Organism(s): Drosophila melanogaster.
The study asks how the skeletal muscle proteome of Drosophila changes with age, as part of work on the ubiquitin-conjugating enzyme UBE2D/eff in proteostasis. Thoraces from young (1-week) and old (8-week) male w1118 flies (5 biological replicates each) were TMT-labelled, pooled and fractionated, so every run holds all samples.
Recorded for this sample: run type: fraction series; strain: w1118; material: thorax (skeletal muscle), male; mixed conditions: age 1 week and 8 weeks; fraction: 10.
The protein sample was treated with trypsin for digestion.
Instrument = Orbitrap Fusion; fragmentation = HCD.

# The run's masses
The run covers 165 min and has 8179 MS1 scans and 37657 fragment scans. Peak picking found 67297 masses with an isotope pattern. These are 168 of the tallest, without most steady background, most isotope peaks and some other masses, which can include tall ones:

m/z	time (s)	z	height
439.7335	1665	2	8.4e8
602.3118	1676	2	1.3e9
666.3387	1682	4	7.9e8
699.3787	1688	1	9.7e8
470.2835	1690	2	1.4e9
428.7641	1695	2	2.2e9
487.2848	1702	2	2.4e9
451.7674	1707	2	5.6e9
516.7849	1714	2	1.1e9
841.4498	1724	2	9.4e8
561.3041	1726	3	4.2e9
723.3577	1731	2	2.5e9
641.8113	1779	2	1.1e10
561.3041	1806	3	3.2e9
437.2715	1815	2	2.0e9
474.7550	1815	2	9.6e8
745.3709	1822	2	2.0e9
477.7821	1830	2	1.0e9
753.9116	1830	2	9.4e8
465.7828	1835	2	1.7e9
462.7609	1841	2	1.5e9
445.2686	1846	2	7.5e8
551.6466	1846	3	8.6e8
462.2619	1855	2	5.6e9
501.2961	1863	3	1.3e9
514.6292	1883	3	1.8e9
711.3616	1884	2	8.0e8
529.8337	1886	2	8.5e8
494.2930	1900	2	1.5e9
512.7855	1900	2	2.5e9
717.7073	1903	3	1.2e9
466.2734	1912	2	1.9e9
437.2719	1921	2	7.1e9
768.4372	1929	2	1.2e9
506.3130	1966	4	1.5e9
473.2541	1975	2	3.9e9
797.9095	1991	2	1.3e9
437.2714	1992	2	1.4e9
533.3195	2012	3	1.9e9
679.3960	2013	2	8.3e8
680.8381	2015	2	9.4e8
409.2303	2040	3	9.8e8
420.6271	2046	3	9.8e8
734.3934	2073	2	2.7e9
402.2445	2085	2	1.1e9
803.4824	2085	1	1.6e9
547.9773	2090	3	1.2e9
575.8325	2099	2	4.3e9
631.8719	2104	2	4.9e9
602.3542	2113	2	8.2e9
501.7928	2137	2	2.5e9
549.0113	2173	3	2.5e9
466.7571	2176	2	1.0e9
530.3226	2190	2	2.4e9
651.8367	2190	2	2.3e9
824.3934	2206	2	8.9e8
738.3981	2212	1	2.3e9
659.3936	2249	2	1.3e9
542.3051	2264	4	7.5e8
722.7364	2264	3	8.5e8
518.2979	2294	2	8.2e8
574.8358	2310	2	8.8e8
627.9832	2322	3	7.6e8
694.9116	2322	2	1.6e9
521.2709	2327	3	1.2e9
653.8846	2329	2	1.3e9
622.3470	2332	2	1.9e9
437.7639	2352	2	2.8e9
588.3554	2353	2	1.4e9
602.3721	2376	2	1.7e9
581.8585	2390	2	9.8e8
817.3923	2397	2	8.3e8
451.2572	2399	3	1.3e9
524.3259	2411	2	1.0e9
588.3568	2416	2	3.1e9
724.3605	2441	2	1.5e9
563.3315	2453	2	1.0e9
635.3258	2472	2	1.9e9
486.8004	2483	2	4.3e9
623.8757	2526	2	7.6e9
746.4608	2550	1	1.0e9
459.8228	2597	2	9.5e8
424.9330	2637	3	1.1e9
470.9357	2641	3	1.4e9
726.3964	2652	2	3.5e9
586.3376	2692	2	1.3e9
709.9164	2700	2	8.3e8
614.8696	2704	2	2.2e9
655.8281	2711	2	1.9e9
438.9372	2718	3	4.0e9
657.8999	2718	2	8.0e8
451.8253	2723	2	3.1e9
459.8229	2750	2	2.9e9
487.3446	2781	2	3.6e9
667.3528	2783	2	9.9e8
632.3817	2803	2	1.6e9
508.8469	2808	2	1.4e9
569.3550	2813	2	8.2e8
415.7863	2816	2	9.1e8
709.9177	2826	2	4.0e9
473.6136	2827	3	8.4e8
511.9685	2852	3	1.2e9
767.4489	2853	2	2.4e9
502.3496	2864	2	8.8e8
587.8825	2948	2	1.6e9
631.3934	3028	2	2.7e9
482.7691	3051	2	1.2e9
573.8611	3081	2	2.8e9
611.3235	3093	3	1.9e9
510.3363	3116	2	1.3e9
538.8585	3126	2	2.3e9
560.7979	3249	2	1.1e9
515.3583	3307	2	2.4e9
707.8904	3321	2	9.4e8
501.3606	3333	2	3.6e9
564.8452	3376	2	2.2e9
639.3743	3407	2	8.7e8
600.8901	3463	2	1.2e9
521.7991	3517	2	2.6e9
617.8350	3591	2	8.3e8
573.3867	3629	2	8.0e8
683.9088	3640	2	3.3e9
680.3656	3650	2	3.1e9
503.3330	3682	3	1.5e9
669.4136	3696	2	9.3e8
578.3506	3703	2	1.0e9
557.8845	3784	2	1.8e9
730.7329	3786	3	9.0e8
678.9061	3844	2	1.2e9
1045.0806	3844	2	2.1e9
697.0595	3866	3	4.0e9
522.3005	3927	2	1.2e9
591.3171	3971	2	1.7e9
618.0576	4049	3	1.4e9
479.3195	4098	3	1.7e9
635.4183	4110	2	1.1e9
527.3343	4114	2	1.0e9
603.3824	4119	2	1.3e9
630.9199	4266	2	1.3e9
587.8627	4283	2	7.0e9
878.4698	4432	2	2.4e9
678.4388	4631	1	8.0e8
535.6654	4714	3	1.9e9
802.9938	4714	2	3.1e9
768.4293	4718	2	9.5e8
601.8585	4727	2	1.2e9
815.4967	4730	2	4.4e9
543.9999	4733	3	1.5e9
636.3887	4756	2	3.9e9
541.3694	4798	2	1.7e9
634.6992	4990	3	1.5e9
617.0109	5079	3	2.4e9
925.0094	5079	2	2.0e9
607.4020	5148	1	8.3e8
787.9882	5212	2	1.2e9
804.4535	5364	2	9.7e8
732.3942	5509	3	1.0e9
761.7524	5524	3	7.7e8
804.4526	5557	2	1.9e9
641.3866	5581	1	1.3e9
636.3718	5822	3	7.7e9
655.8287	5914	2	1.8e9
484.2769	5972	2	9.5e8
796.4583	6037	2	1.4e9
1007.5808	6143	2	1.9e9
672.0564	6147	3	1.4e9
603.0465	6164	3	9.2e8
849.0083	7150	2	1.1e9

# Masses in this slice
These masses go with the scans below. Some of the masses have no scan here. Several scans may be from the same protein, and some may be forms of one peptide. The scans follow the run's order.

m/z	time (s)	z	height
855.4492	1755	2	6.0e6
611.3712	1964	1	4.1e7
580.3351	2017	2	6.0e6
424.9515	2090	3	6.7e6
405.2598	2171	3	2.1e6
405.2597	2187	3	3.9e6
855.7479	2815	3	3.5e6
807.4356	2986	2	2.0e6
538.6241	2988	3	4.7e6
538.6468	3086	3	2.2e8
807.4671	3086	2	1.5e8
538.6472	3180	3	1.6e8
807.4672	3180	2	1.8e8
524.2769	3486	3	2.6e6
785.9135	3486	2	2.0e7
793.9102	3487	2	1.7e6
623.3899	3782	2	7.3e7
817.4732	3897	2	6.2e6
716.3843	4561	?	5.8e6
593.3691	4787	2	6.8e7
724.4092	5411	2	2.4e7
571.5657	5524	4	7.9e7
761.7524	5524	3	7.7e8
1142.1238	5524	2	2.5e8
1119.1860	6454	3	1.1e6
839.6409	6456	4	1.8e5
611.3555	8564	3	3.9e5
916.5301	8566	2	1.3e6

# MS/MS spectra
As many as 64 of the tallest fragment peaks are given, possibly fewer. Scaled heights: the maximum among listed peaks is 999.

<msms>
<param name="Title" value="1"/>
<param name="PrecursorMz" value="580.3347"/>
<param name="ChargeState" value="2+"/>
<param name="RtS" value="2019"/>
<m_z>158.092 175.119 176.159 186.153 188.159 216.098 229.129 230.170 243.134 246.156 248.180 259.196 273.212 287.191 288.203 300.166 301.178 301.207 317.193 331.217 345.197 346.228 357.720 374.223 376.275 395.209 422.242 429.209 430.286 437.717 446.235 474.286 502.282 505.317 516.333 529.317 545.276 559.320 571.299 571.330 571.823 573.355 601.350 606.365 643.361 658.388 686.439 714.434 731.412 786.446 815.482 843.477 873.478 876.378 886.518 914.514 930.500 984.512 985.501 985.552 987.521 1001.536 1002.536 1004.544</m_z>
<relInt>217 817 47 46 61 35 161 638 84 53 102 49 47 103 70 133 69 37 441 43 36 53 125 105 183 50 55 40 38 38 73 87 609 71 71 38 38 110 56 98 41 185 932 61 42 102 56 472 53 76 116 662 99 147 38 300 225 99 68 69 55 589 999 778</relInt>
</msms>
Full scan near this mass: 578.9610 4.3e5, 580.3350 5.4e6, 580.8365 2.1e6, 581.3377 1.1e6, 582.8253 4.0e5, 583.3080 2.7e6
Fragment ions: 175.119 (y1), 246.156 (y2), 317.193 (y3), 446.235 (y4), 559.320 (y5), 658.388 (y6), 786.446 (y7), 873.478 (y8), 287.191 (b1), 374.223 (b2), 502.282 (b3), 601.350 (b4), 714.434 (b5), 843.477 (b6), 914.514 (b7), 985.552 (b8), 158.092 (y1-NH3), 229.129 (y2-NH3), 300.166 (y3-NH3), 429.209 (y4-NH3), 259.196 (a1), 346.228 (a2), 474.286 (a3), 573.355 (a4), 686.439 (a5), 815.482 (a6), 886.518 (a7), 571.330 (precursor-H2O++), 571.823 (precursor-NH3++), 216.098 (internal-SQ), 243.134 (internal-LE), 230.170 (whole tag)
Possible identities:
#1 [TMT6plex]-GSQVLEAAR: confident, 99%

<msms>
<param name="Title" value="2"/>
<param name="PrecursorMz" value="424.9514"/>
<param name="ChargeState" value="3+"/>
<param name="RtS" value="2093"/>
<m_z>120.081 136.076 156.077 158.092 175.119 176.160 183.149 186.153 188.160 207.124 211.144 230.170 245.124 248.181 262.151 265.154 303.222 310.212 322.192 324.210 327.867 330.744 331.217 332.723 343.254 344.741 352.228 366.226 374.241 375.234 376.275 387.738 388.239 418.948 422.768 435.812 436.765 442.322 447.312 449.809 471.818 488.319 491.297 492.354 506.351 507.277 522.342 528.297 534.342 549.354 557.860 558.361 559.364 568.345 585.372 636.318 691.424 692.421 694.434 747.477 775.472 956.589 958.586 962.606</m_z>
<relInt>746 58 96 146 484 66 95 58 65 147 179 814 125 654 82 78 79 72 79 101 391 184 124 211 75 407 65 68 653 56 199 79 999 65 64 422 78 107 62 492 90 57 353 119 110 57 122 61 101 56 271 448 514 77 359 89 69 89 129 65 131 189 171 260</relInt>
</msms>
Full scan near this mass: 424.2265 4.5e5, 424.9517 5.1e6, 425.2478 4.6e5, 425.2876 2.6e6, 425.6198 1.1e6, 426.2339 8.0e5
Fragment ions: 175.119 (y1), 262.151 (y2), 375.234 (y3), 488.319 (y4), 585.372 (y5), 471.818 (y6++), 331.217 (b1), 344.741 (b2++), 449.809 (b4++), 506.351 (b5++), 158.092 (y1-NH3), 245.124 (y2-NH3), 568.345 (y5-NH3), 303.222 (a1), 418.948 (precursor-H2O+++), 230.170 (whole tag)
Possible identities:
#1 [TMT6plex]-TK[TMT6plex]PLISR: confident, 99%

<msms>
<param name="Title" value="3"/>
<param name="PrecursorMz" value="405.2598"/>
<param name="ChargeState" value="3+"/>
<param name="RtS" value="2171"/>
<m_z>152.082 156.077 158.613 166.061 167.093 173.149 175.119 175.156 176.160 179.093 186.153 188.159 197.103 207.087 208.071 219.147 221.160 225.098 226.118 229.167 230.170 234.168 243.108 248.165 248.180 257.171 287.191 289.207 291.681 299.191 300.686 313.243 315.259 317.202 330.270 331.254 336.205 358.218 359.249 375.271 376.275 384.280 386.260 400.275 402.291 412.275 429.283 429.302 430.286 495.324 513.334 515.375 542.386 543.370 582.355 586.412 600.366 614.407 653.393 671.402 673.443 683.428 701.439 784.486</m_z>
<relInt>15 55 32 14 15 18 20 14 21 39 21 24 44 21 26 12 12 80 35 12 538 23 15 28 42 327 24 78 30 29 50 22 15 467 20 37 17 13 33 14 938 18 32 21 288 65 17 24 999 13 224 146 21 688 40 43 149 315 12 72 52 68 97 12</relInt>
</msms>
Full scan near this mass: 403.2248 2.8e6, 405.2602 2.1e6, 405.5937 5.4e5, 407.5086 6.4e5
Fragment ions: 376.275 (y1), 513.334 (y2), 257.171 (y2++), 600.366 (y3), 300.686 (y3++), 671.402 (y4), 336.205 (y4++), 784.486 (y5), 317.202 (b1), 430.286 (b2), 543.370 (b3), 614.407 (b4), 701.439 (b5), 359.249 (y1-NH3), 495.324 (y2-H2O), 582.355 (y3-H2O), 291.681 (y3-H2O++), 653.393 (y4-H2O), 412.275 (b2-H2O), 683.428 (b5-H2O), 289.207 (a1), 402.291 (a2), 515.375 (a3), 586.412 (a4), 673.443 (a5), 197.103 (internal-SH-CO), 207.087 (internal-SH-H2O), 225.098 (internal-SH), 230.170 (whole tag)
Possible identities:
#1 [TMT6plex]-SLLASHK[TMT6plex]: confident, 99%

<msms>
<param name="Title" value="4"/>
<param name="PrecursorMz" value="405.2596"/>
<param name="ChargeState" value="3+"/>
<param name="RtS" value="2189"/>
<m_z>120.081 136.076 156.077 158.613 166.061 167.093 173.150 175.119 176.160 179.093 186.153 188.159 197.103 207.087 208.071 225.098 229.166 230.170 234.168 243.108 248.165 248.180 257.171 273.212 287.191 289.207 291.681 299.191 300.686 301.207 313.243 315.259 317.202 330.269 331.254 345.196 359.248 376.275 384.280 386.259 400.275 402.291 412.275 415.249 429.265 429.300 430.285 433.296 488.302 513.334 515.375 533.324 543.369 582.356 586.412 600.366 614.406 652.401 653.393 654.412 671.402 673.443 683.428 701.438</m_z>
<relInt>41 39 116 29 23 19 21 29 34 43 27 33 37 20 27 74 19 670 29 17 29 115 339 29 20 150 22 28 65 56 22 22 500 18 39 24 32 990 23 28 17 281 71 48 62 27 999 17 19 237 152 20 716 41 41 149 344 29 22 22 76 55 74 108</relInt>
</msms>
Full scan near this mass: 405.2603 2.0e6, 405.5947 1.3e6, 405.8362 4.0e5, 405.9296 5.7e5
The same precursor as scan 3 and at about the same time. Recurring here: that scan's b4, b5, y1, y2, y2++, y3, y3++ and y4.
Fragment ions: 376.275 (y1), 513.334 (y2), 257.171 (y2++), 600.366 (y3), 300.686 (y3++), 671.402 (y4), 317.202 (b1), 430.285 (b2), 543.369 (b3), 614.406 (b4), 701.438 (b5), 359.248 (y1-NH3), 582.356 (y3-H2O), 291.681 (y3-H2O++), 653.393 (y4-H2O), 412.275 (b2-H2O), 683.428 (b5-H2O), 289.207 (a1), 402.291 (a2), 515.375 (a3), 586.412 (a4), 673.443 (a5), 197.103 (internal-SH-CO), 207.087 (internal-SH-H2O), 225.098 (internal-SH), 230.170 (whole tag)
Possible identities:
#1 [TMT6plex]-SLLASHK[TMT6plex]: confident, 99%

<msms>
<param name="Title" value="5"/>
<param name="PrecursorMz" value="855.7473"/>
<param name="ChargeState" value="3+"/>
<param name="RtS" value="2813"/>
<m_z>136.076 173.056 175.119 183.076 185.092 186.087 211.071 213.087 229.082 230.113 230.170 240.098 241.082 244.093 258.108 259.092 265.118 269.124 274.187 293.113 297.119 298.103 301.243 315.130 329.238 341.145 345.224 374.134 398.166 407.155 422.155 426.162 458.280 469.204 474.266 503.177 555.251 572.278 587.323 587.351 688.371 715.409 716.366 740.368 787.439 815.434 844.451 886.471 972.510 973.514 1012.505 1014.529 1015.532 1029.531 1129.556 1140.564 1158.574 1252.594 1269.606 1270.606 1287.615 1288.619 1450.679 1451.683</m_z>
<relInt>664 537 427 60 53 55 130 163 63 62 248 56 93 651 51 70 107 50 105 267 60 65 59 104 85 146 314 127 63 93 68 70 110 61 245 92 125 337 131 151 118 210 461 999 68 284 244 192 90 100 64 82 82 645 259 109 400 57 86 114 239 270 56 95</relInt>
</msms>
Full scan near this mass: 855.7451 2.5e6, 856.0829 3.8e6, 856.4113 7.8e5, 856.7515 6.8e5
Fragment ions: 175.119 (y1), 572.278 (y5), 740.368 (y7), 329.238 (b1), 458.280 (b2), 587.323 (b3), 716.366 (b4), 815.434 (b5), 886.471 (b6), 1014.529 (b7), 1129.556 (b8), 555.251 (y5-NH3), 1451.683 (b11-H2O), 301.243 (a1), 688.371 (a4), 787.439 (a5), 269.124 (internal-PGN), 315.130 (internal-AQD), 341.145 (internal-QDP), 398.166 (internal-PGNE), 469.204 (internal-PDQQ), 230.170 (whole tag), 1015.532 (b7 13C)
Possible identities:
#1 [TMT6plex]-VEEEVAQDPDQQLDPAPGNER: confident, 99%

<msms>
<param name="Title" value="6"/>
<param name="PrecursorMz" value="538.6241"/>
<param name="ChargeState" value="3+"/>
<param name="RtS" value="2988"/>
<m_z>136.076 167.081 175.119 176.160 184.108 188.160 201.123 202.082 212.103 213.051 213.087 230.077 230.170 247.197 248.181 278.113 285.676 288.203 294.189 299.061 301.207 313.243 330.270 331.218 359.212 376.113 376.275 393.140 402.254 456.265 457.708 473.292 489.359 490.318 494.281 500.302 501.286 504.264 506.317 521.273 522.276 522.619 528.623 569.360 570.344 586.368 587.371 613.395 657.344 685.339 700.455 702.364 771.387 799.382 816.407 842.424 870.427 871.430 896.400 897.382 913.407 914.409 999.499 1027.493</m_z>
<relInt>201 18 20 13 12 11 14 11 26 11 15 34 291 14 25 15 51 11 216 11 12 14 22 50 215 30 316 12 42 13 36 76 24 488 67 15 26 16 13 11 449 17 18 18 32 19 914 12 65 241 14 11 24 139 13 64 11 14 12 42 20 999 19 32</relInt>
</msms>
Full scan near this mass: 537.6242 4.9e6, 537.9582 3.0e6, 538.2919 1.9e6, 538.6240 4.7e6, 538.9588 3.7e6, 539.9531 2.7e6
Fragment ions: 376.275 (y1), 490.318 (y2), 587.371 (y3), 294.189 (y3++), 700.455 (y4), 359.212 (b1), 522.276 (b2), 685.339 (b3), 799.382 (b4), 914.409 (b5), 1027.493 (b6), 473.292 (y2-NH3), 569.360 (y3-H2O), 570.344 (y3-NH3), 285.676 (y3-NH3++), 456.265 (y6-H2O++), 504.264 (b2-H2O), 896.400 (b5-H2O), 897.382 (b5-NH3), 331.218 (a1), 494.281 (a2), 657.344 (a3), 771.387 (a4), 999.499 (a6), 184.108 (internal-PN-CO), 202.082 (internal-ND-CO), 212.103 (internal-PN), 230.077 (internal-ND), 278.113 (internal-YN), 393.140 (internal-YND), 136.076 (imm Y), 230.170 (whole tag)
Possible identities:
#1 [TMT6plex]-EYYNDLPNK[TMT6plex]: confident, 99%

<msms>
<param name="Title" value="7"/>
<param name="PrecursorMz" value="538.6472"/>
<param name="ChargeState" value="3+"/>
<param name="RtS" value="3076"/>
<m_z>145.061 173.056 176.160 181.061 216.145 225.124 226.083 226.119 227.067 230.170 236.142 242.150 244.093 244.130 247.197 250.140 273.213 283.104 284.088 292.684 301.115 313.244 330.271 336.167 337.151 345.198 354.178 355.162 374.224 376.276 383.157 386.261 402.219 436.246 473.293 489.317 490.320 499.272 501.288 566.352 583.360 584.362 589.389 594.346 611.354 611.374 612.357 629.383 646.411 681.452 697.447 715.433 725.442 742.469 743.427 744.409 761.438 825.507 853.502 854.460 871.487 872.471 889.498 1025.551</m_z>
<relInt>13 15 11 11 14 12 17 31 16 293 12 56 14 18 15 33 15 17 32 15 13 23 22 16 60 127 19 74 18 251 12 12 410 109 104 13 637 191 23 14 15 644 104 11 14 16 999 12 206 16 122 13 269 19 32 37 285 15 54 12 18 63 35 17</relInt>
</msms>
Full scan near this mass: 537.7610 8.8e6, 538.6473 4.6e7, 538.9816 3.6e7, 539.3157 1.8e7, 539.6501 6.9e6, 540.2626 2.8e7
Fragment ions: 376.276 (y1), 490.320 (y2), 589.389 (y3), 646.411 (y4), 761.438 (y5), 889.498 (y6), 345.198 (b1), 402.219 (b2), 499.272 (b3), 612.357 (b4), 725.442 (b5), 853.502 (b6), 1025.551 (b8), 473.293 (y2-NH3), 629.383 (y4-NH3), 743.427 (y5-H2O), 744.409 (y5-NH3), 871.487 (y6-H2O), 872.471 (y6-NH3), 436.246 (y6-H2O++), 594.346 (b4-H2O), 374.224 (a2), 584.362 (a4), 697.447 (a5), 825.507 (a6), 145.061 (internal-DG-CO), 173.056 (internal-DG), 242.150 (internal-LQ), 244.093 (internal-QD), 301.115 (internal-QDG), 230.170 (whole tag)
Possible identities:
#1 [TMT6plex]-DGPILQDGVNK[TMT6plex]: confident, 99%

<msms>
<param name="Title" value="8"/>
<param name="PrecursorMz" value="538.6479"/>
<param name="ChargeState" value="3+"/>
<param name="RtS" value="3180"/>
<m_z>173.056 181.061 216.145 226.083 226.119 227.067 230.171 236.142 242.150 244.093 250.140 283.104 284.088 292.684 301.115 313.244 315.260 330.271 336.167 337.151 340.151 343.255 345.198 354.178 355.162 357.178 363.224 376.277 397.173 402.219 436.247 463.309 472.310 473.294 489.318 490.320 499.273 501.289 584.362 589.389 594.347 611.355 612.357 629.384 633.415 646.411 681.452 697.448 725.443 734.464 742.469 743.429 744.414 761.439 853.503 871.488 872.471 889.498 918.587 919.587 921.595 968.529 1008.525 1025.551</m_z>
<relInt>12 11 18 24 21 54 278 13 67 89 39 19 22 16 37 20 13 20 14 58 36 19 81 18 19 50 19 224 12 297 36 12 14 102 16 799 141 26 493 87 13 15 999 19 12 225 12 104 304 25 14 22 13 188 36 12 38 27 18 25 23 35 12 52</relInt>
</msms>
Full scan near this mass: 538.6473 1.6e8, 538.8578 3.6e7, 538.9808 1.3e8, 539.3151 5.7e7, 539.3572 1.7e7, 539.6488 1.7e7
Same precursor as scan 7, but 2 min later. Shared peaks include that scan's b6, b8, y1, y2, y3, y4, y5 and y6.
Fragment ions: 376.277 (y1), 490.320 (y2), 589.389 (y3), 646.411 (y4), 761.439 (y5), 889.498 (y6), 345.198 (b1), 402.219 (b2), 499.273 (b3), 612.357 (b4), 725.443 (b5), 853.503 (b6), 968.529 (b7), 1025.551 (b8), 472.310 (y2-H2O), 473.294 (y2-NH3), 629.384 (y4-NH3), 743.429 (y5-H2O), 744.414 (y5-NH3), 871.488 (y6-H2O), 872.471 (y6-NH3), 436.247 (y6-H2O++), 594.347 (b4-H2O), 1008.525 (b8-NH3), 584.362 (a4), 697.448 (a5), 173.056 (internal-DG), 242.150 (internal-LQ), 244.093 (internal-QD), 301.115 (internal-QDG), 357.178 (internal-LQD), 230.171 (whole tag)
Possible identities:
#1 [TMT6plex]-DGPILQDGVNK[TMT6plex]: confident, 99%

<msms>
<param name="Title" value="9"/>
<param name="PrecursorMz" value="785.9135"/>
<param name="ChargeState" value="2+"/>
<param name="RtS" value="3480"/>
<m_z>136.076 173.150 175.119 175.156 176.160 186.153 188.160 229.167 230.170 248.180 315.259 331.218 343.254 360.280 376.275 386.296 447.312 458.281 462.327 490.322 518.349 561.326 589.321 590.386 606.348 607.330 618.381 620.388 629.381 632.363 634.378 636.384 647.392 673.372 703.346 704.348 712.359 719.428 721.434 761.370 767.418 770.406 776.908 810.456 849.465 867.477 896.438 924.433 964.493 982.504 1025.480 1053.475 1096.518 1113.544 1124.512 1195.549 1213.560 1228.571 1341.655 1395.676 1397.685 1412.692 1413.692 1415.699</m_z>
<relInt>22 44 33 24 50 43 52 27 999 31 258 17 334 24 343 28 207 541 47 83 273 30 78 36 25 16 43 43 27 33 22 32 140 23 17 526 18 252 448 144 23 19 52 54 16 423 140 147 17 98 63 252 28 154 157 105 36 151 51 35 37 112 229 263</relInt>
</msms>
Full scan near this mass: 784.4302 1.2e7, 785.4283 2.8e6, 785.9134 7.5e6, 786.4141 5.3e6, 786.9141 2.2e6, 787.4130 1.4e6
Fragment ions: 376.275 (y1), 447.312 (y2), 518.349 (y3), 647.392 (y4), 810.456 (y5), 867.477 (y6), 982.504 (y7), 1113.544 (y8), 1228.571 (y9), 343.254 (b1), 458.281 (b2), 589.321 (b3), 704.348 (b4), 761.370 (b5), 924.433 (b6), 1053.475 (b7), 1124.512 (b8), 1195.549 (b9), 629.381 (y4-H2O), 849.465 (y6-H2O), 964.493 (y7-H2O), 1096.518 (y8-NH3), 315.259 (a1), 561.326 (a3), 896.438 (a6), 1025.480 (a7), 776.908 (precursor-H2O++), 136.076 (imm Y), 230.170 (whole tag)
Possible identities:
#1 [TMT6plex]-IDMDGYEAAK[TMT6plex]: confident, 99%

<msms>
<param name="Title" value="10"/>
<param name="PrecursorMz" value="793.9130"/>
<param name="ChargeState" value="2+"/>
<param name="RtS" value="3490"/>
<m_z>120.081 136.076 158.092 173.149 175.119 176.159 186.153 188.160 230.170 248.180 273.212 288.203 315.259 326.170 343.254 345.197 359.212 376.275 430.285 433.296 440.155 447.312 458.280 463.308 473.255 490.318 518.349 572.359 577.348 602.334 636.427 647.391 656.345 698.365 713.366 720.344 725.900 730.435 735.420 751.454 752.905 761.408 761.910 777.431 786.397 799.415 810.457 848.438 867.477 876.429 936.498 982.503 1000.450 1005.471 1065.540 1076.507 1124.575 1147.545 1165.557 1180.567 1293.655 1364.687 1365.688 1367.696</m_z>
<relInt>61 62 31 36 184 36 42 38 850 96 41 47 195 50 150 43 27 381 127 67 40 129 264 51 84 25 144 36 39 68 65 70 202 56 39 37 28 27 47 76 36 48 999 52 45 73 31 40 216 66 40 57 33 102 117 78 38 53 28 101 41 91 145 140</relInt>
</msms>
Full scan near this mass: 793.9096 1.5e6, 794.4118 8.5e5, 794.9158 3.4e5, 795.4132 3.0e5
Compared with scan 9, this peptide measures about 16.00 Da heavier. Shared peaks include scan 9's b2, y1, y2, y3, y4, y5, y6 and y7. Moved by the same mass: scan 9's b4 to 720.344.
Fragment ions: 376.275 (y1), 447.312 (y2), 518.349 (y3), 647.391 (y4), 810.457 (y5), 867.477 (y6), 982.503 (y7), 343.254 (b1), 458.280 (b2), 720.344 (b4), 1065.540 (y8-CH4SO), 1180.567 (y9-CH4SO), 656.345 (b4-CH4SO), 713.366 (b5-CH4SO), 876.429 (b6-CH4SO), 1005.471 (b7-CH4SO), 1076.507 (b8-CH4SO), 1147.545 (b9-CH4SO), 315.259 (a1), 430.285 (a2), 761.910 (precursor-CH4SO++), 136.076 (imm Y), 230.170 (whole tag)
Possible identities:
#1 [TMT6plex]-IDM[Oxidation]DGYEAAK[TMT6plex]: confident, 99%

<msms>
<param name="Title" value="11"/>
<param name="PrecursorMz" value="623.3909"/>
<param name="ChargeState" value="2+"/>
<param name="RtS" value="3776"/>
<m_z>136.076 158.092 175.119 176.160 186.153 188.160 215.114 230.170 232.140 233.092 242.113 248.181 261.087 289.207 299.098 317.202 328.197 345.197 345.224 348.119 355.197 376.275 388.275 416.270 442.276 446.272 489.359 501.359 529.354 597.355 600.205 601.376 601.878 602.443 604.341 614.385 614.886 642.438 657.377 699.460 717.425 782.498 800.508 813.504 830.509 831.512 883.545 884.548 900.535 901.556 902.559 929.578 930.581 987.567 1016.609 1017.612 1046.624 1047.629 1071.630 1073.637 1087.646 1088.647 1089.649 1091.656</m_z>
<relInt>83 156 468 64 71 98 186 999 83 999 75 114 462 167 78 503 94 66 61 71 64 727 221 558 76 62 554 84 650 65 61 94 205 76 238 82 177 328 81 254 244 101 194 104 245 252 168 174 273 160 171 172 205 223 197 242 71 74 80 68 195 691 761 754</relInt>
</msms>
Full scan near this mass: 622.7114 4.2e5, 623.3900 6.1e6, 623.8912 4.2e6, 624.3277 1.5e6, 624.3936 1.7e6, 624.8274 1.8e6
Fragment ions: 175.119 (y1), 446.272 (y4), 604.341 (y6), 717.425 (y7), 830.509 (y8), 929.578 (y9), 317.202 (b1), 416.270 (b2), 529.354 (b3), 642.438 (b4), 800.508 (b6), 158.092 (y1-NH3), 782.498 (b6-H2O), 289.207 (a1), 388.275 (a2), 501.359 (a3), 614.385 (precursor-H2O++), 230.170 (whole tag), 831.512 (y8 13C)
Possible identities:
#1 [TMT6plex]-SVLLASASLR: confident, 99%

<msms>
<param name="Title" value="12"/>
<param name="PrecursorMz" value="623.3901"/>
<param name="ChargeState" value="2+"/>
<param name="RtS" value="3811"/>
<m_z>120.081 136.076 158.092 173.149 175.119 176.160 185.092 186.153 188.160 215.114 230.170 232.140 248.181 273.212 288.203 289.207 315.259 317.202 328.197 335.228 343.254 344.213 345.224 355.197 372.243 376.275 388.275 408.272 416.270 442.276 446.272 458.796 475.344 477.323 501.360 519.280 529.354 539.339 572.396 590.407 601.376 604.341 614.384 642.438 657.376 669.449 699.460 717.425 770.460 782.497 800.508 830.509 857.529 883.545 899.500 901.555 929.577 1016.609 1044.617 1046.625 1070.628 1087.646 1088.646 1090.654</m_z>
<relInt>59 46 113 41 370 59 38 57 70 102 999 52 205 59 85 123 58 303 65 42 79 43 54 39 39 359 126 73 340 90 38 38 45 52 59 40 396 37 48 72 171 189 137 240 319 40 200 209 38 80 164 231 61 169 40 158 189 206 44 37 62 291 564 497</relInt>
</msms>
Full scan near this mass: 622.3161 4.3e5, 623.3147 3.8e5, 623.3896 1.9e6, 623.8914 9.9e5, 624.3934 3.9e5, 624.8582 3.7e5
The same precursor as scan 11. Recurring here: scan 11's b4, b6, y1, y4, y6, y7, y8 and y9.
Fragment ions: 175.119 (y1), 288.203 (y2), 446.272 (y4), 604.341 (y6), 717.425 (y7), 830.509 (y8), 929.577 (y9), 317.202 (b1), 416.270 (b2), 529.354 (b3), 642.438 (b4), 800.508 (b6), 158.092 (y1-NH3), 782.497 (b6-H2O), 289.207 (a1), 388.275 (a2), 501.360 (a3), 614.384 (precursor-H2O++), 230.170 (whole tag)
Possible identities:
#1 [TMT6plex]-SVLLASASLR: confident, 99%

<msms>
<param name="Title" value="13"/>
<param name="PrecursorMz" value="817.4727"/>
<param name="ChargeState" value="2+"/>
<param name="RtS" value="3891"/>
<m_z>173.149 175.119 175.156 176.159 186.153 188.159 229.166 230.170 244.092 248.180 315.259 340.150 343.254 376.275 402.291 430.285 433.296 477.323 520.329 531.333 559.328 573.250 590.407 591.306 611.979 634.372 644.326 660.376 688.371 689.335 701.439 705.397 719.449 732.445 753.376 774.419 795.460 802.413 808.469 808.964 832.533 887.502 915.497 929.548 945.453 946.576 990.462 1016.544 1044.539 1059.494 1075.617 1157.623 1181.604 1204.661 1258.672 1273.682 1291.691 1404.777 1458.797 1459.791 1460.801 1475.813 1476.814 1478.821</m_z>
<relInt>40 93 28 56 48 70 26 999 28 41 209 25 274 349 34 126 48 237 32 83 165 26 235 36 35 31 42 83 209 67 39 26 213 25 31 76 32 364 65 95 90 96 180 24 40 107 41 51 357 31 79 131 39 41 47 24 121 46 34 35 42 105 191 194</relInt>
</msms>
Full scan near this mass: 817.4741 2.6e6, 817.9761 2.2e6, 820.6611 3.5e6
Fragment ions: 376.275 (y1), 477.323 (y2), 590.407 (y3), 719.449 (y4), 832.533 (y5), 1291.691 (y9), 343.254 (b1), 802.413 (b5), 915.497 (b6), 1044.539 (b7), 1157.623 (b8), 1258.672 (b9), 701.439 (y4-H2O), 1273.682 (y9-H2O), 315.259 (a1), 774.419 (a5), 887.502 (a6), 1016.544 (a7), 808.469 (precursor-H2O++), 808.964 (precursor-NH3++), 244.092 (internal-QD), 230.170 (whole tag)
Possible identities:
#1 [TMT6plex]-IQDSELELTK[TMT6plex]: fairly confident, 85%

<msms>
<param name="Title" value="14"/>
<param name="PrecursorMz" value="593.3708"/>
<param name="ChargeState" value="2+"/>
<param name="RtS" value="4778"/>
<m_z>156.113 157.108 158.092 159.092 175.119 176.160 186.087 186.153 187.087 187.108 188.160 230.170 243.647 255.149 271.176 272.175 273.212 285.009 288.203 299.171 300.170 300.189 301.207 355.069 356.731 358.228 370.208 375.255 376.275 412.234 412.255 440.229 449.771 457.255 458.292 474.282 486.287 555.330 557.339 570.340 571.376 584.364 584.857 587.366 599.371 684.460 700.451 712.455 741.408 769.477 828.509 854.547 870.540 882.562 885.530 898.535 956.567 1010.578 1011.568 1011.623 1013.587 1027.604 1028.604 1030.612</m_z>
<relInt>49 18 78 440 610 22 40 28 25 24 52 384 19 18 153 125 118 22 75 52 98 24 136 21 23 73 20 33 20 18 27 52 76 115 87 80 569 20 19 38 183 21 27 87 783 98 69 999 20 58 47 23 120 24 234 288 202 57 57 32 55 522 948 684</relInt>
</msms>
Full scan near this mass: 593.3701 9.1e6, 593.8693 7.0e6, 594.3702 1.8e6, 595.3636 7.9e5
Fragment ions: 175.119 (y1), 288.203 (y2), 474.282 (y3), 587.366 (y4), 700.451 (y5), 828.509 (y6), 885.530 (y7), 301.207 (b1), 358.228 (b2), 486.287 (b3), 599.371 (b4), 712.455 (b5), 898.535 (b6), 1011.623 (b7), 157.108 (y1-H2O), 158.092 (y1-NH3), 271.176 (y2-NH3), 457.255 (y3-NH3), 570.340 (y4-NH3), 273.212 (a1), 458.292 (a3), 571.376 (a4), 684.460 (a5), 870.540 (a6), 584.364 (precursor-H2O++), 584.857 (precursor-NH3++), 186.087 (internal-GQ), 272.175 (internal-LW-CO), 299.171 (internal-GQI), 300.170 (internal-LW), 412.255 (internal-GQIL), 159.092 (imm W), 230.170 (whole tag)
Possible identities:
#1 [TMT6plex]-AGQILWIR: confident, 99%

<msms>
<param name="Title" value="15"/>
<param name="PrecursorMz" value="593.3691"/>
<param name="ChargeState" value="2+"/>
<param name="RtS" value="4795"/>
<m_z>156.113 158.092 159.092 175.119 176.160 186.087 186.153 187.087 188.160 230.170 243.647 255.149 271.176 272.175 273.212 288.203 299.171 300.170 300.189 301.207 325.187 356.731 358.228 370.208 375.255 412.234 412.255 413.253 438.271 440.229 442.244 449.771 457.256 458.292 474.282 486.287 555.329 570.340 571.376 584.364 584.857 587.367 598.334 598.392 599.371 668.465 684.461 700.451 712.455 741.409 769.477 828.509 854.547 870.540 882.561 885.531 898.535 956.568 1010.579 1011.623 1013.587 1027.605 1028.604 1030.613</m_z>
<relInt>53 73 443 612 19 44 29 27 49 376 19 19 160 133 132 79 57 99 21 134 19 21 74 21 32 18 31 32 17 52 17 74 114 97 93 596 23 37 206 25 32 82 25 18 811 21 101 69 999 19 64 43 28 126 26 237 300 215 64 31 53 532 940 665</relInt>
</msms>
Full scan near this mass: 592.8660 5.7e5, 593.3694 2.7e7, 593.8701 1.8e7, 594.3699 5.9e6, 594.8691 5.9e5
Same precursor as scan 14 and at about the same time. Shared peaks include that scan's b7, y1, y2, y3, y4, y5, y6 and y7.
Fragment ions: 175.119 (y1), 288.203 (y2), 474.282 (y3), 587.367 (y4), 700.451 (y5), 828.509 (y6), 885.531 (y7), 301.207 (b1), 358.228 (b2), 486.287 (b3), 599.371 (b4), 712.455 (b5), 898.535 (b6), 1011.623 (b7), 158.092 (y1-NH3), 271.176 (y2-NH3), 457.256 (y3-NH3), 570.340 (y4-NH3), 273.212 (a1), 458.292 (a3), 571.376 (a4), 684.461 (a5), 870.540 (a6), 584.364 (precursor-H2O++), 584.857 (precursor-NH3++), 186.087 (internal-GQ), 272.175 (internal-LW-CO), 299.171 (internal-GQI), 300.170 (internal-LW), 412.255 (internal-GQIL), 413.253 (internal-ILW), 159.092 (imm W), 230.170 (whole tag)
Possible identities:
#1 [TMT6plex]-AGQILWIR: confident, 99%

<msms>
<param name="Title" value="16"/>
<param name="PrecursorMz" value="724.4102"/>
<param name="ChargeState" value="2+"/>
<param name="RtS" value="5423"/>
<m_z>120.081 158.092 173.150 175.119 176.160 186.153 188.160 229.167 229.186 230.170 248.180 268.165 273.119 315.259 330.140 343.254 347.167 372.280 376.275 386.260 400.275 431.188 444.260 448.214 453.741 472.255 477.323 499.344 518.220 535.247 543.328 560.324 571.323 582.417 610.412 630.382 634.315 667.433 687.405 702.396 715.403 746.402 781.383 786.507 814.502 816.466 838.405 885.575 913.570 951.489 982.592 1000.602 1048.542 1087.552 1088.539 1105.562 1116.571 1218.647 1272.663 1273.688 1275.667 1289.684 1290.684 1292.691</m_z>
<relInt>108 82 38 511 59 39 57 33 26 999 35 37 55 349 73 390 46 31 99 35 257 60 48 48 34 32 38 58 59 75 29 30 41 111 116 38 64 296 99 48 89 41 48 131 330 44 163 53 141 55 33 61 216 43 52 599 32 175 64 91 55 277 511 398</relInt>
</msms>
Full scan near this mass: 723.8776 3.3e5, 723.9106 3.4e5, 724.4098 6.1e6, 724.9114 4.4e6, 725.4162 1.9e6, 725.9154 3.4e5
Fragment ions: 175.119 (y1), 347.167 (y3), 448.214 (y4), 535.247 (y5), 634.315 (y6), 781.383 (y7), 838.405 (y8), 951.489 (y9), 1048.542 (y10), 1105.562 (y11), 343.254 (b1), 400.275 (b2), 610.412 (b4), 667.433 (b5), 814.502 (b6), 913.570 (b7), 1000.602 (b8), 1273.688 (b11), 158.092 (y1-NH3), 273.119 (y2-NH3), 330.140 (y3-NH3), 431.188 (y4-NH3), 518.220 (y5-NH3), 1087.552 (y11-H2O), 1088.539 (y11-NH3), 982.592 (b8-H2O), 315.259 (a1), 372.280 (a2), 582.417 (a4), 786.507 (a6), 885.575 (a7), 715.403 (precursor-H2O++), 268.165 (internal-GPL), 120.081 (imm F), 230.170 (whole tag)
Possible identities:
#1 [TMT6plex]-LGPLGFVSTGDR: confident, 99%

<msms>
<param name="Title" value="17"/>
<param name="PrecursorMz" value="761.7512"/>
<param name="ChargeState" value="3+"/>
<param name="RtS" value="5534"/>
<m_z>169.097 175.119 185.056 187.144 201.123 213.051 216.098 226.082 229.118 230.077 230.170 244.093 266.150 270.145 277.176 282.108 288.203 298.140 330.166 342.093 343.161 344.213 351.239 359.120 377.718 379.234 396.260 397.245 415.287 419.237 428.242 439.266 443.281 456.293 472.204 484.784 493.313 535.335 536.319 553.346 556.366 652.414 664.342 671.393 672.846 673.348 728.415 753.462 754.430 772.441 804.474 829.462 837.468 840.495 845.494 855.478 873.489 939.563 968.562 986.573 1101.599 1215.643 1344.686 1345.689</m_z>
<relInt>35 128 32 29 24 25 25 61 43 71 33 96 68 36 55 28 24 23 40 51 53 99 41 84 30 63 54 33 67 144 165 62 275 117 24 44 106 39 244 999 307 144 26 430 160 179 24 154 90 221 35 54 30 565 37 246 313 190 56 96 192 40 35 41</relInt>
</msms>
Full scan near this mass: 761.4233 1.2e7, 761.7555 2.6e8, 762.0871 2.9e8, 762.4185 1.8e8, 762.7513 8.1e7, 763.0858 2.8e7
Fragment ions: 175.119 (y1), 288.203 (y2), 456.293 (y4), 553.346 (y5), 277.176 (y5++), 652.414 (y6), 753.462 (y7), 840.495 (y8), 939.563 (y9), 344.213 (b1), 443.281 (b2), 556.366 (b3), 671.393 (b4), 772.441 (b5), 873.489 (b6), 986.573 (b7), 1101.599 (b8), 1215.643 (b9), 1344.686 (b10), 439.266 (y4-NH3), 536.319 (y5-NH3), 754.430 (b5-H2O), 855.478 (b6-H2O), 968.562 (b7-H2O), 415.287 (a2), 845.494 (a6), 169.097 (internal-PA), 201.123 (internal-TV), 216.098 (internal-NE-CO), 226.082 (internal-NE-H2O), 229.118 (internal-ID), 230.077 (internal-DN), 244.093 (internal-NE), 266.150 (internal-PPA), 330.166 (internal-IDT), 343.161 (internal-LDN), 359.120 (internal-DNE), 379.234 (internal-PPAI), 472.204 (internal-LDNE), 230.170 (whole tag), 1345.689 (b10 13C)
Possible identities:
#1 [TMT6plex]-NVIDTTLDNEVSTVPPAIR: confident, 99%

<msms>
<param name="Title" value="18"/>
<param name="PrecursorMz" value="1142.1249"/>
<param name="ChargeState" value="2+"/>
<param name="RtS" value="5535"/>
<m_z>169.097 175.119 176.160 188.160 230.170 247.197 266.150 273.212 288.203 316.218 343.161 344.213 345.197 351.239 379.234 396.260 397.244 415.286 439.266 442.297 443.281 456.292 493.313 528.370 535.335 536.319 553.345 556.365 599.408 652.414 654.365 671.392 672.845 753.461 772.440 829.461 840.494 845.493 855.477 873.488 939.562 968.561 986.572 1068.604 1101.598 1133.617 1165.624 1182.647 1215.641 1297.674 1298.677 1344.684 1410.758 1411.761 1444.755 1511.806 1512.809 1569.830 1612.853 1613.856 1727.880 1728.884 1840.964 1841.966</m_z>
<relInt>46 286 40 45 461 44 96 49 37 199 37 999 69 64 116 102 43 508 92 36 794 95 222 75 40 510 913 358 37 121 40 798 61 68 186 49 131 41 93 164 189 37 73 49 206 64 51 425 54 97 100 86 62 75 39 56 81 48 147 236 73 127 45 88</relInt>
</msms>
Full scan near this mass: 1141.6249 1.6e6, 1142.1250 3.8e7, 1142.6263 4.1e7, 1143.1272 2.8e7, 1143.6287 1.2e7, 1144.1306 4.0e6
Same neutral mass as scan 17, at another charge and at about the same time. Recurring here: scan 17's y1, y2, y4, y5, y6, y7, y8 and y9.
Fragment ions: 175.119 (y1), 288.203 (y2), 456.292 (y4), 553.345 (y5), 652.414 (y6), 753.461 (y7), 840.494 (y8), 939.562 (y9), 1068.604 (y10), 1182.647 (y11), 1297.674 (y12), 1410.758 (y13), 1511.806 (y14), 1612.853 (y15), 1727.880 (y16), 1840.964 (y17), 344.213 (b1), 443.281 (b2), 556.365 (b3), 671.392 (b4), 772.440 (b5), 873.488 (b6), 986.572 (b7), 1101.598 (b8), 1215.641 (b9), 1344.684 (b10), 439.266 (y4-NH3), 536.319 (y5-NH3), 1165.624 (y11-NH3), 654.365 (b4-NH3), 855.477 (b6-H2O), 968.561 (b7-H2O), 316.218 (a1), 415.286 (a2), 528.370 (a3), 845.493 (a6), 1133.617 (precursor-NH3++), 169.097 (internal-PA), 266.150 (internal-PPA), 343.161 (internal-LDN), 379.234 (internal-PPAI), 230.170 (whole tag), 1298.677 (y12 13C), 1411.761 (y13 13C), 1512.809 (y14 13C), 1613.856 (y15 13C), 1728.884 (y16 13C), 1841.966 (y17 13C)
Possible identities:
#1 [TMT6plex]-NVIDTTLDNEVSTVPPAIR: confident, 99%

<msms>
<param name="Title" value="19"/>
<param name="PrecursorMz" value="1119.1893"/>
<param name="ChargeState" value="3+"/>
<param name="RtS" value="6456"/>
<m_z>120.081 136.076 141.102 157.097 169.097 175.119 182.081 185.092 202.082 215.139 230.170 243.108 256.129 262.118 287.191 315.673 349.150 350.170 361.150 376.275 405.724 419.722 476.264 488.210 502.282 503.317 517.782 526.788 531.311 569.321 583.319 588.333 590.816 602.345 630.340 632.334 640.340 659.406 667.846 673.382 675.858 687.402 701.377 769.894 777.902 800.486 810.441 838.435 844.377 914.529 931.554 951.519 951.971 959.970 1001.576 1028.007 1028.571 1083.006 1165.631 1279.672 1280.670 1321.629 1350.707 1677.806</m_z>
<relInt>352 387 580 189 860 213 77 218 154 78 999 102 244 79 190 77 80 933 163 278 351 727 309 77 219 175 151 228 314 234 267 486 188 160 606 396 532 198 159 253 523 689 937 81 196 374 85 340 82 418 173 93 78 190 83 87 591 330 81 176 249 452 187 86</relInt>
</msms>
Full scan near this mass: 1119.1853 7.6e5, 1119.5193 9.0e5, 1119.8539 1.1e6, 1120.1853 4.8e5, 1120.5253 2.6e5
Fragment ions: 182.081 (y1), 350.170 (y3), 287.191 (b1), 531.311 (b3), 588.333 (b4), 687.402 (b5), 800.486 (b6), 914.529 (b7), 1028.571 (b8), 1165.631 (b9), 583.319 (b9++), 1279.672 (b10), 640.340 (b10++), 1350.707 (b11), 675.858 (b11++), 777.902 (b13++), 959.970 (b17++), 503.317 (a3), 659.406 (a5), 202.082 (internal-GSG), 243.108 (internal-NGA), 256.129 (internal-SPA), 349.150 (internal-FNS), 120.081 (imm F), 136.076 (imm Y), 230.170 (whole tag), 1280.670 (b10 13C)
Possible identities:
#1 [TMT6plex]-GPFGVLNNHNAFGYGSGYGGGYNGAFNSPAY: fairly confident, 90%

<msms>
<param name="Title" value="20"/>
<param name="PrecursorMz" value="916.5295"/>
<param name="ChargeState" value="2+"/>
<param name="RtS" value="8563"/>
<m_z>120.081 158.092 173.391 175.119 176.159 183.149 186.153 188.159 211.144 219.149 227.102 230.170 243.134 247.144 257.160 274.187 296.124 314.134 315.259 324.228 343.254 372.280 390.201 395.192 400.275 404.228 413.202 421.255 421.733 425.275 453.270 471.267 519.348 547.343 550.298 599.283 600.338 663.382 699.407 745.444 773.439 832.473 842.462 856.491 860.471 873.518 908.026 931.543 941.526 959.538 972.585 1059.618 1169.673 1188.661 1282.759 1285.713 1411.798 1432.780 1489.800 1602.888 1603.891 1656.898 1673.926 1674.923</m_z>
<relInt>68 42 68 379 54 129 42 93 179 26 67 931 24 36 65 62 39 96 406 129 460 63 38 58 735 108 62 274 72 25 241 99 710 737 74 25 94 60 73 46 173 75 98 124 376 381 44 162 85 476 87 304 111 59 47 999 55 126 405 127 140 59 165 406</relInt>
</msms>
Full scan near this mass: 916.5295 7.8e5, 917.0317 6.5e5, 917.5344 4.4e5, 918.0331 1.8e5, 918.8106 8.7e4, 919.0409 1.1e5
Fragment ions: 175.119 (y1), 274.187 (y2), 421.255 (y3), 550.298 (y4), 663.382 (y5), 873.518 (y7), 972.585 (y8), 1059.618 (y9), 1188.661 (y10), 1285.713 (y11), 1432.780 (y12), 1489.800 (y13), 343.254 (b1), 400.275 (b2), 547.343 (b3), 773.439 (b5), 860.471 (b6), 959.538 (b7), 1169.673 (b9), 1282.759 (b10), 1411.798 (b11), 158.092 (y1-NH3), 257.160 (y2-NH3), 404.228 (y3-NH3), 856.491 (y7-NH3), 842.462 (b6-H2O), 941.526 (b7-H2O), 315.259 (a1), 372.280 (a2), 519.348 (a3), 745.444 (a5), 832.473 (a6), 931.543 (a7), 183.149 (internal-PL-CO), 211.144 (internal-PL), 219.149 (internal-FV-CO), 227.102 (internal-PE), 243.134 (internal-LE), 247.144 (internal-FV), 296.124 (internal-PES-H2O), 314.134 (internal-PES), 324.228 (internal-PLL), 390.201 (internal-LEF), 413.202 (internal-PESV), 453.270 (internal-PLLE), 600.338 (internal-PLLEF), 699.407 (internal-PLLEFV), 120.081 (imm F), 230.170 (whole tag)
Possible identities:
#1 [TMT6plex]-LGFPESVPLLEFVR: confident, 99%

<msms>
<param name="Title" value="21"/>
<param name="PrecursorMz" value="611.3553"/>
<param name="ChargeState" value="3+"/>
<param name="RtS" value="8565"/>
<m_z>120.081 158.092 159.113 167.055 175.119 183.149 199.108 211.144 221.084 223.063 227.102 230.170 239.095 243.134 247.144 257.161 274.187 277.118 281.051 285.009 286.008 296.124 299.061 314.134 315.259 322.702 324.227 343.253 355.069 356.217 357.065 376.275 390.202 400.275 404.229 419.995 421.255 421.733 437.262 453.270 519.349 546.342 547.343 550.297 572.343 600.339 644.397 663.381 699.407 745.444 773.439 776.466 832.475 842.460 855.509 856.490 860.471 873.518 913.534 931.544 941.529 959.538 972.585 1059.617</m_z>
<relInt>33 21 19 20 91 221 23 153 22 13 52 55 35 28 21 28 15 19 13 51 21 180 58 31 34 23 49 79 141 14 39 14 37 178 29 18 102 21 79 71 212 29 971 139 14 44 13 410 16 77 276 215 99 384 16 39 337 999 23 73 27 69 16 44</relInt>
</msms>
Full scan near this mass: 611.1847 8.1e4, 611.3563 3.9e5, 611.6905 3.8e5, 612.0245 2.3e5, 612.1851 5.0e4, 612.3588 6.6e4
Same neutral mass as scan 20, at another charge and at about the same time. The peaks in common include scan 20's y1, y2, y3, y4, y5, y7, y8 and y9.
Fragment ions: 175.119 (y1), 274.187 (y2), 421.255 (y3), 550.297 (y4), 663.381 (y5), 776.466 (y6), 873.518 (y7), 437.262 (y7++), 972.585 (y8), 1059.617 (y9), 343.253 (b1), 400.275 (b2), 547.343 (b3), 644.397 (b4), 773.439 (b5), 860.471 (b6), 959.538 (b7), 158.092 (y1-NH3), 257.161 (y2-NH3), 404.229 (y3-NH3), 855.509 (y7-H2O), 856.490 (y7-NH3), 842.460 (b6-H2O), 941.529 (b7-H2O), 315.259 (a1), 519.349 (a3), 745.444 (a5), 832.475 (a6), 931.544 (a7), 183.149 (internal-PL-CO), 199.108 (internal-PE-CO), 211.144 (internal-PL), 227.102 (internal-PE), 243.134 (internal-LE), 247.144 (internal-FV), 277.118 (internal-EF), 296.124 (internal-PES-H2O), 314.134 (internal-PES), 324.227 (internal-PLL), 356.217 (internal-LLE), 390.202 (internal-LEF), 453.270 (internal-PLLE), 600.339 (internal-PLLEF), 699.407 (internal-PLLEFV), 120.081 (imm F), 230.170 (whole tag)
Possible identities:
#1 [TMT6plex]-LGFPESVPLLEFVR: confident, 99%

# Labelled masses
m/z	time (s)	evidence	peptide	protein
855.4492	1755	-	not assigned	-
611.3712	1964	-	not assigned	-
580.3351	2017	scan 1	[TMT6plex]-GSQVLEAAR	Mhcl
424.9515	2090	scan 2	[TMT6plex]-TK[TMT6plex]PLISR	PMCA
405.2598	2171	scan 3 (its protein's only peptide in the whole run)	[TMT6plex]-SLLASHK[TMT6plex]	Tango1 (rests on one peptide)
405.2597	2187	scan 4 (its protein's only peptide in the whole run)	[TMT6plex]-SLLASHK[TMT6plex]	Tango1 (rests on one peptide)
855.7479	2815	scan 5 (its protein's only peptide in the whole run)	[TMT6plex]-VEEEVAQDPDQQLDPAPGNER	RE26090p (Q8IGV0) (rests on one peptide)
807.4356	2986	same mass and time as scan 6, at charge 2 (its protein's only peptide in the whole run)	[TMT6plex]-EYYNDLPNK[TMT6plex]	Shc (rests on one peptide)
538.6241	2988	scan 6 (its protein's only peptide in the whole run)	[TMT6plex]-EYYNDLPNK[TMT6plex]	Shc (rests on one peptide)
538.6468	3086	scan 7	[TMT6plex]-DGPILQDGVNK[TMT6plex]	SdhA
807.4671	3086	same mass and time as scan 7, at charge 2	[TMT6plex]-DGPILQDGVNK[TMT6plex]	SdhA
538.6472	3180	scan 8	[TMT6plex]-DGPILQDGVNK[TMT6plex]	SdhA
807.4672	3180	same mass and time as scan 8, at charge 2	[TMT6plex]-DGPILQDGVNK[TMT6plex]	SdhA
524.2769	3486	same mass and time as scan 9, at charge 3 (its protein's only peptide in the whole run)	[TMT6plex]-IDMDGYEAAK[TMT6plex]	AlaRS (rests on one peptide)
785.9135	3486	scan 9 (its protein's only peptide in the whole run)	[TMT6plex]-IDMDGYEAAK[TMT6plex]	AlaRS (rests on one peptide)
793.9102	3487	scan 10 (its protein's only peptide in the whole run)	[TMT6plex]-IDM[Oxidation]DGYEAAK[TMT6plex]	AlaRS (rests on one peptide)
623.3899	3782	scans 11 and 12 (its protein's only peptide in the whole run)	[TMT6plex]-SVLLASASLR	Dnah3 (rests on one peptide)
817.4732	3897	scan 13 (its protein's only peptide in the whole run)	[TMT6plex]-IQDSELELTK[TMT6plex]	RH63657p (Q9VF72) (rests on one peptide)
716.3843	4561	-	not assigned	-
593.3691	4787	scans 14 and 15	[TMT6plex]-AGQILWIR	PMCA
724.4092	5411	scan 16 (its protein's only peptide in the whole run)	[TMT6plex]-LGPLGFVSTGDR	Est-6 (rests on one peptide)
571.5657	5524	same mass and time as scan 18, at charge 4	[TMT6plex]-NVIDTTLDNEVSTVPPAIR	SdhA
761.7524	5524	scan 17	[TMT6plex]-NVIDTTLDNEVSTVPPAIR	SdhA
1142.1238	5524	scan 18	[TMT6plex]-NVIDTTLDNEVSTVPPAIR	SdhA
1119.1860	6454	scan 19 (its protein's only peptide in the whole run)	[TMT6plex]-GPFGVLNNHNAFGYGSGYGGGYNGAFNSPAY	Elal (rests on one peptide)
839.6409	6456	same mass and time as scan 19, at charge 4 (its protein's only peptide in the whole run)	[TMT6plex]-GPFGVLNNHNAFGYGSGYGGGYNGAFNSPAY	Elal (rests on one peptide)
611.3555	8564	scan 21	[TMT6plex]-LGFPESVPLLEFVR	Mhcl
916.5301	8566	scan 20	[TMT6plex]-LGFPESVPLLEFVR	Mhcl

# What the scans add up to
- Scans 1, 20 and 21: 2 peptides of Myosin heavy chain-like, isoform B (Mhcl, Q8INC3). These scans cover residues 1239-1247 and 1251-1264 of its 2194 residues.
- Scans 2, 14 and 15: 2 peptides of Calcium-transporting ATPase (PMCA, Q59DP9). These scans cover residues 913-919 and 1095-1102 of its 1255 residues.
- Scans 7, 8, 17 and 18: 2 peptides of Succinate dehydrogenase [ubiquinone] flavoprotein subunit, mitochondrial (SdhA, Q94523). These scans cover residues 526-536 and 641-659 of its 661 residues.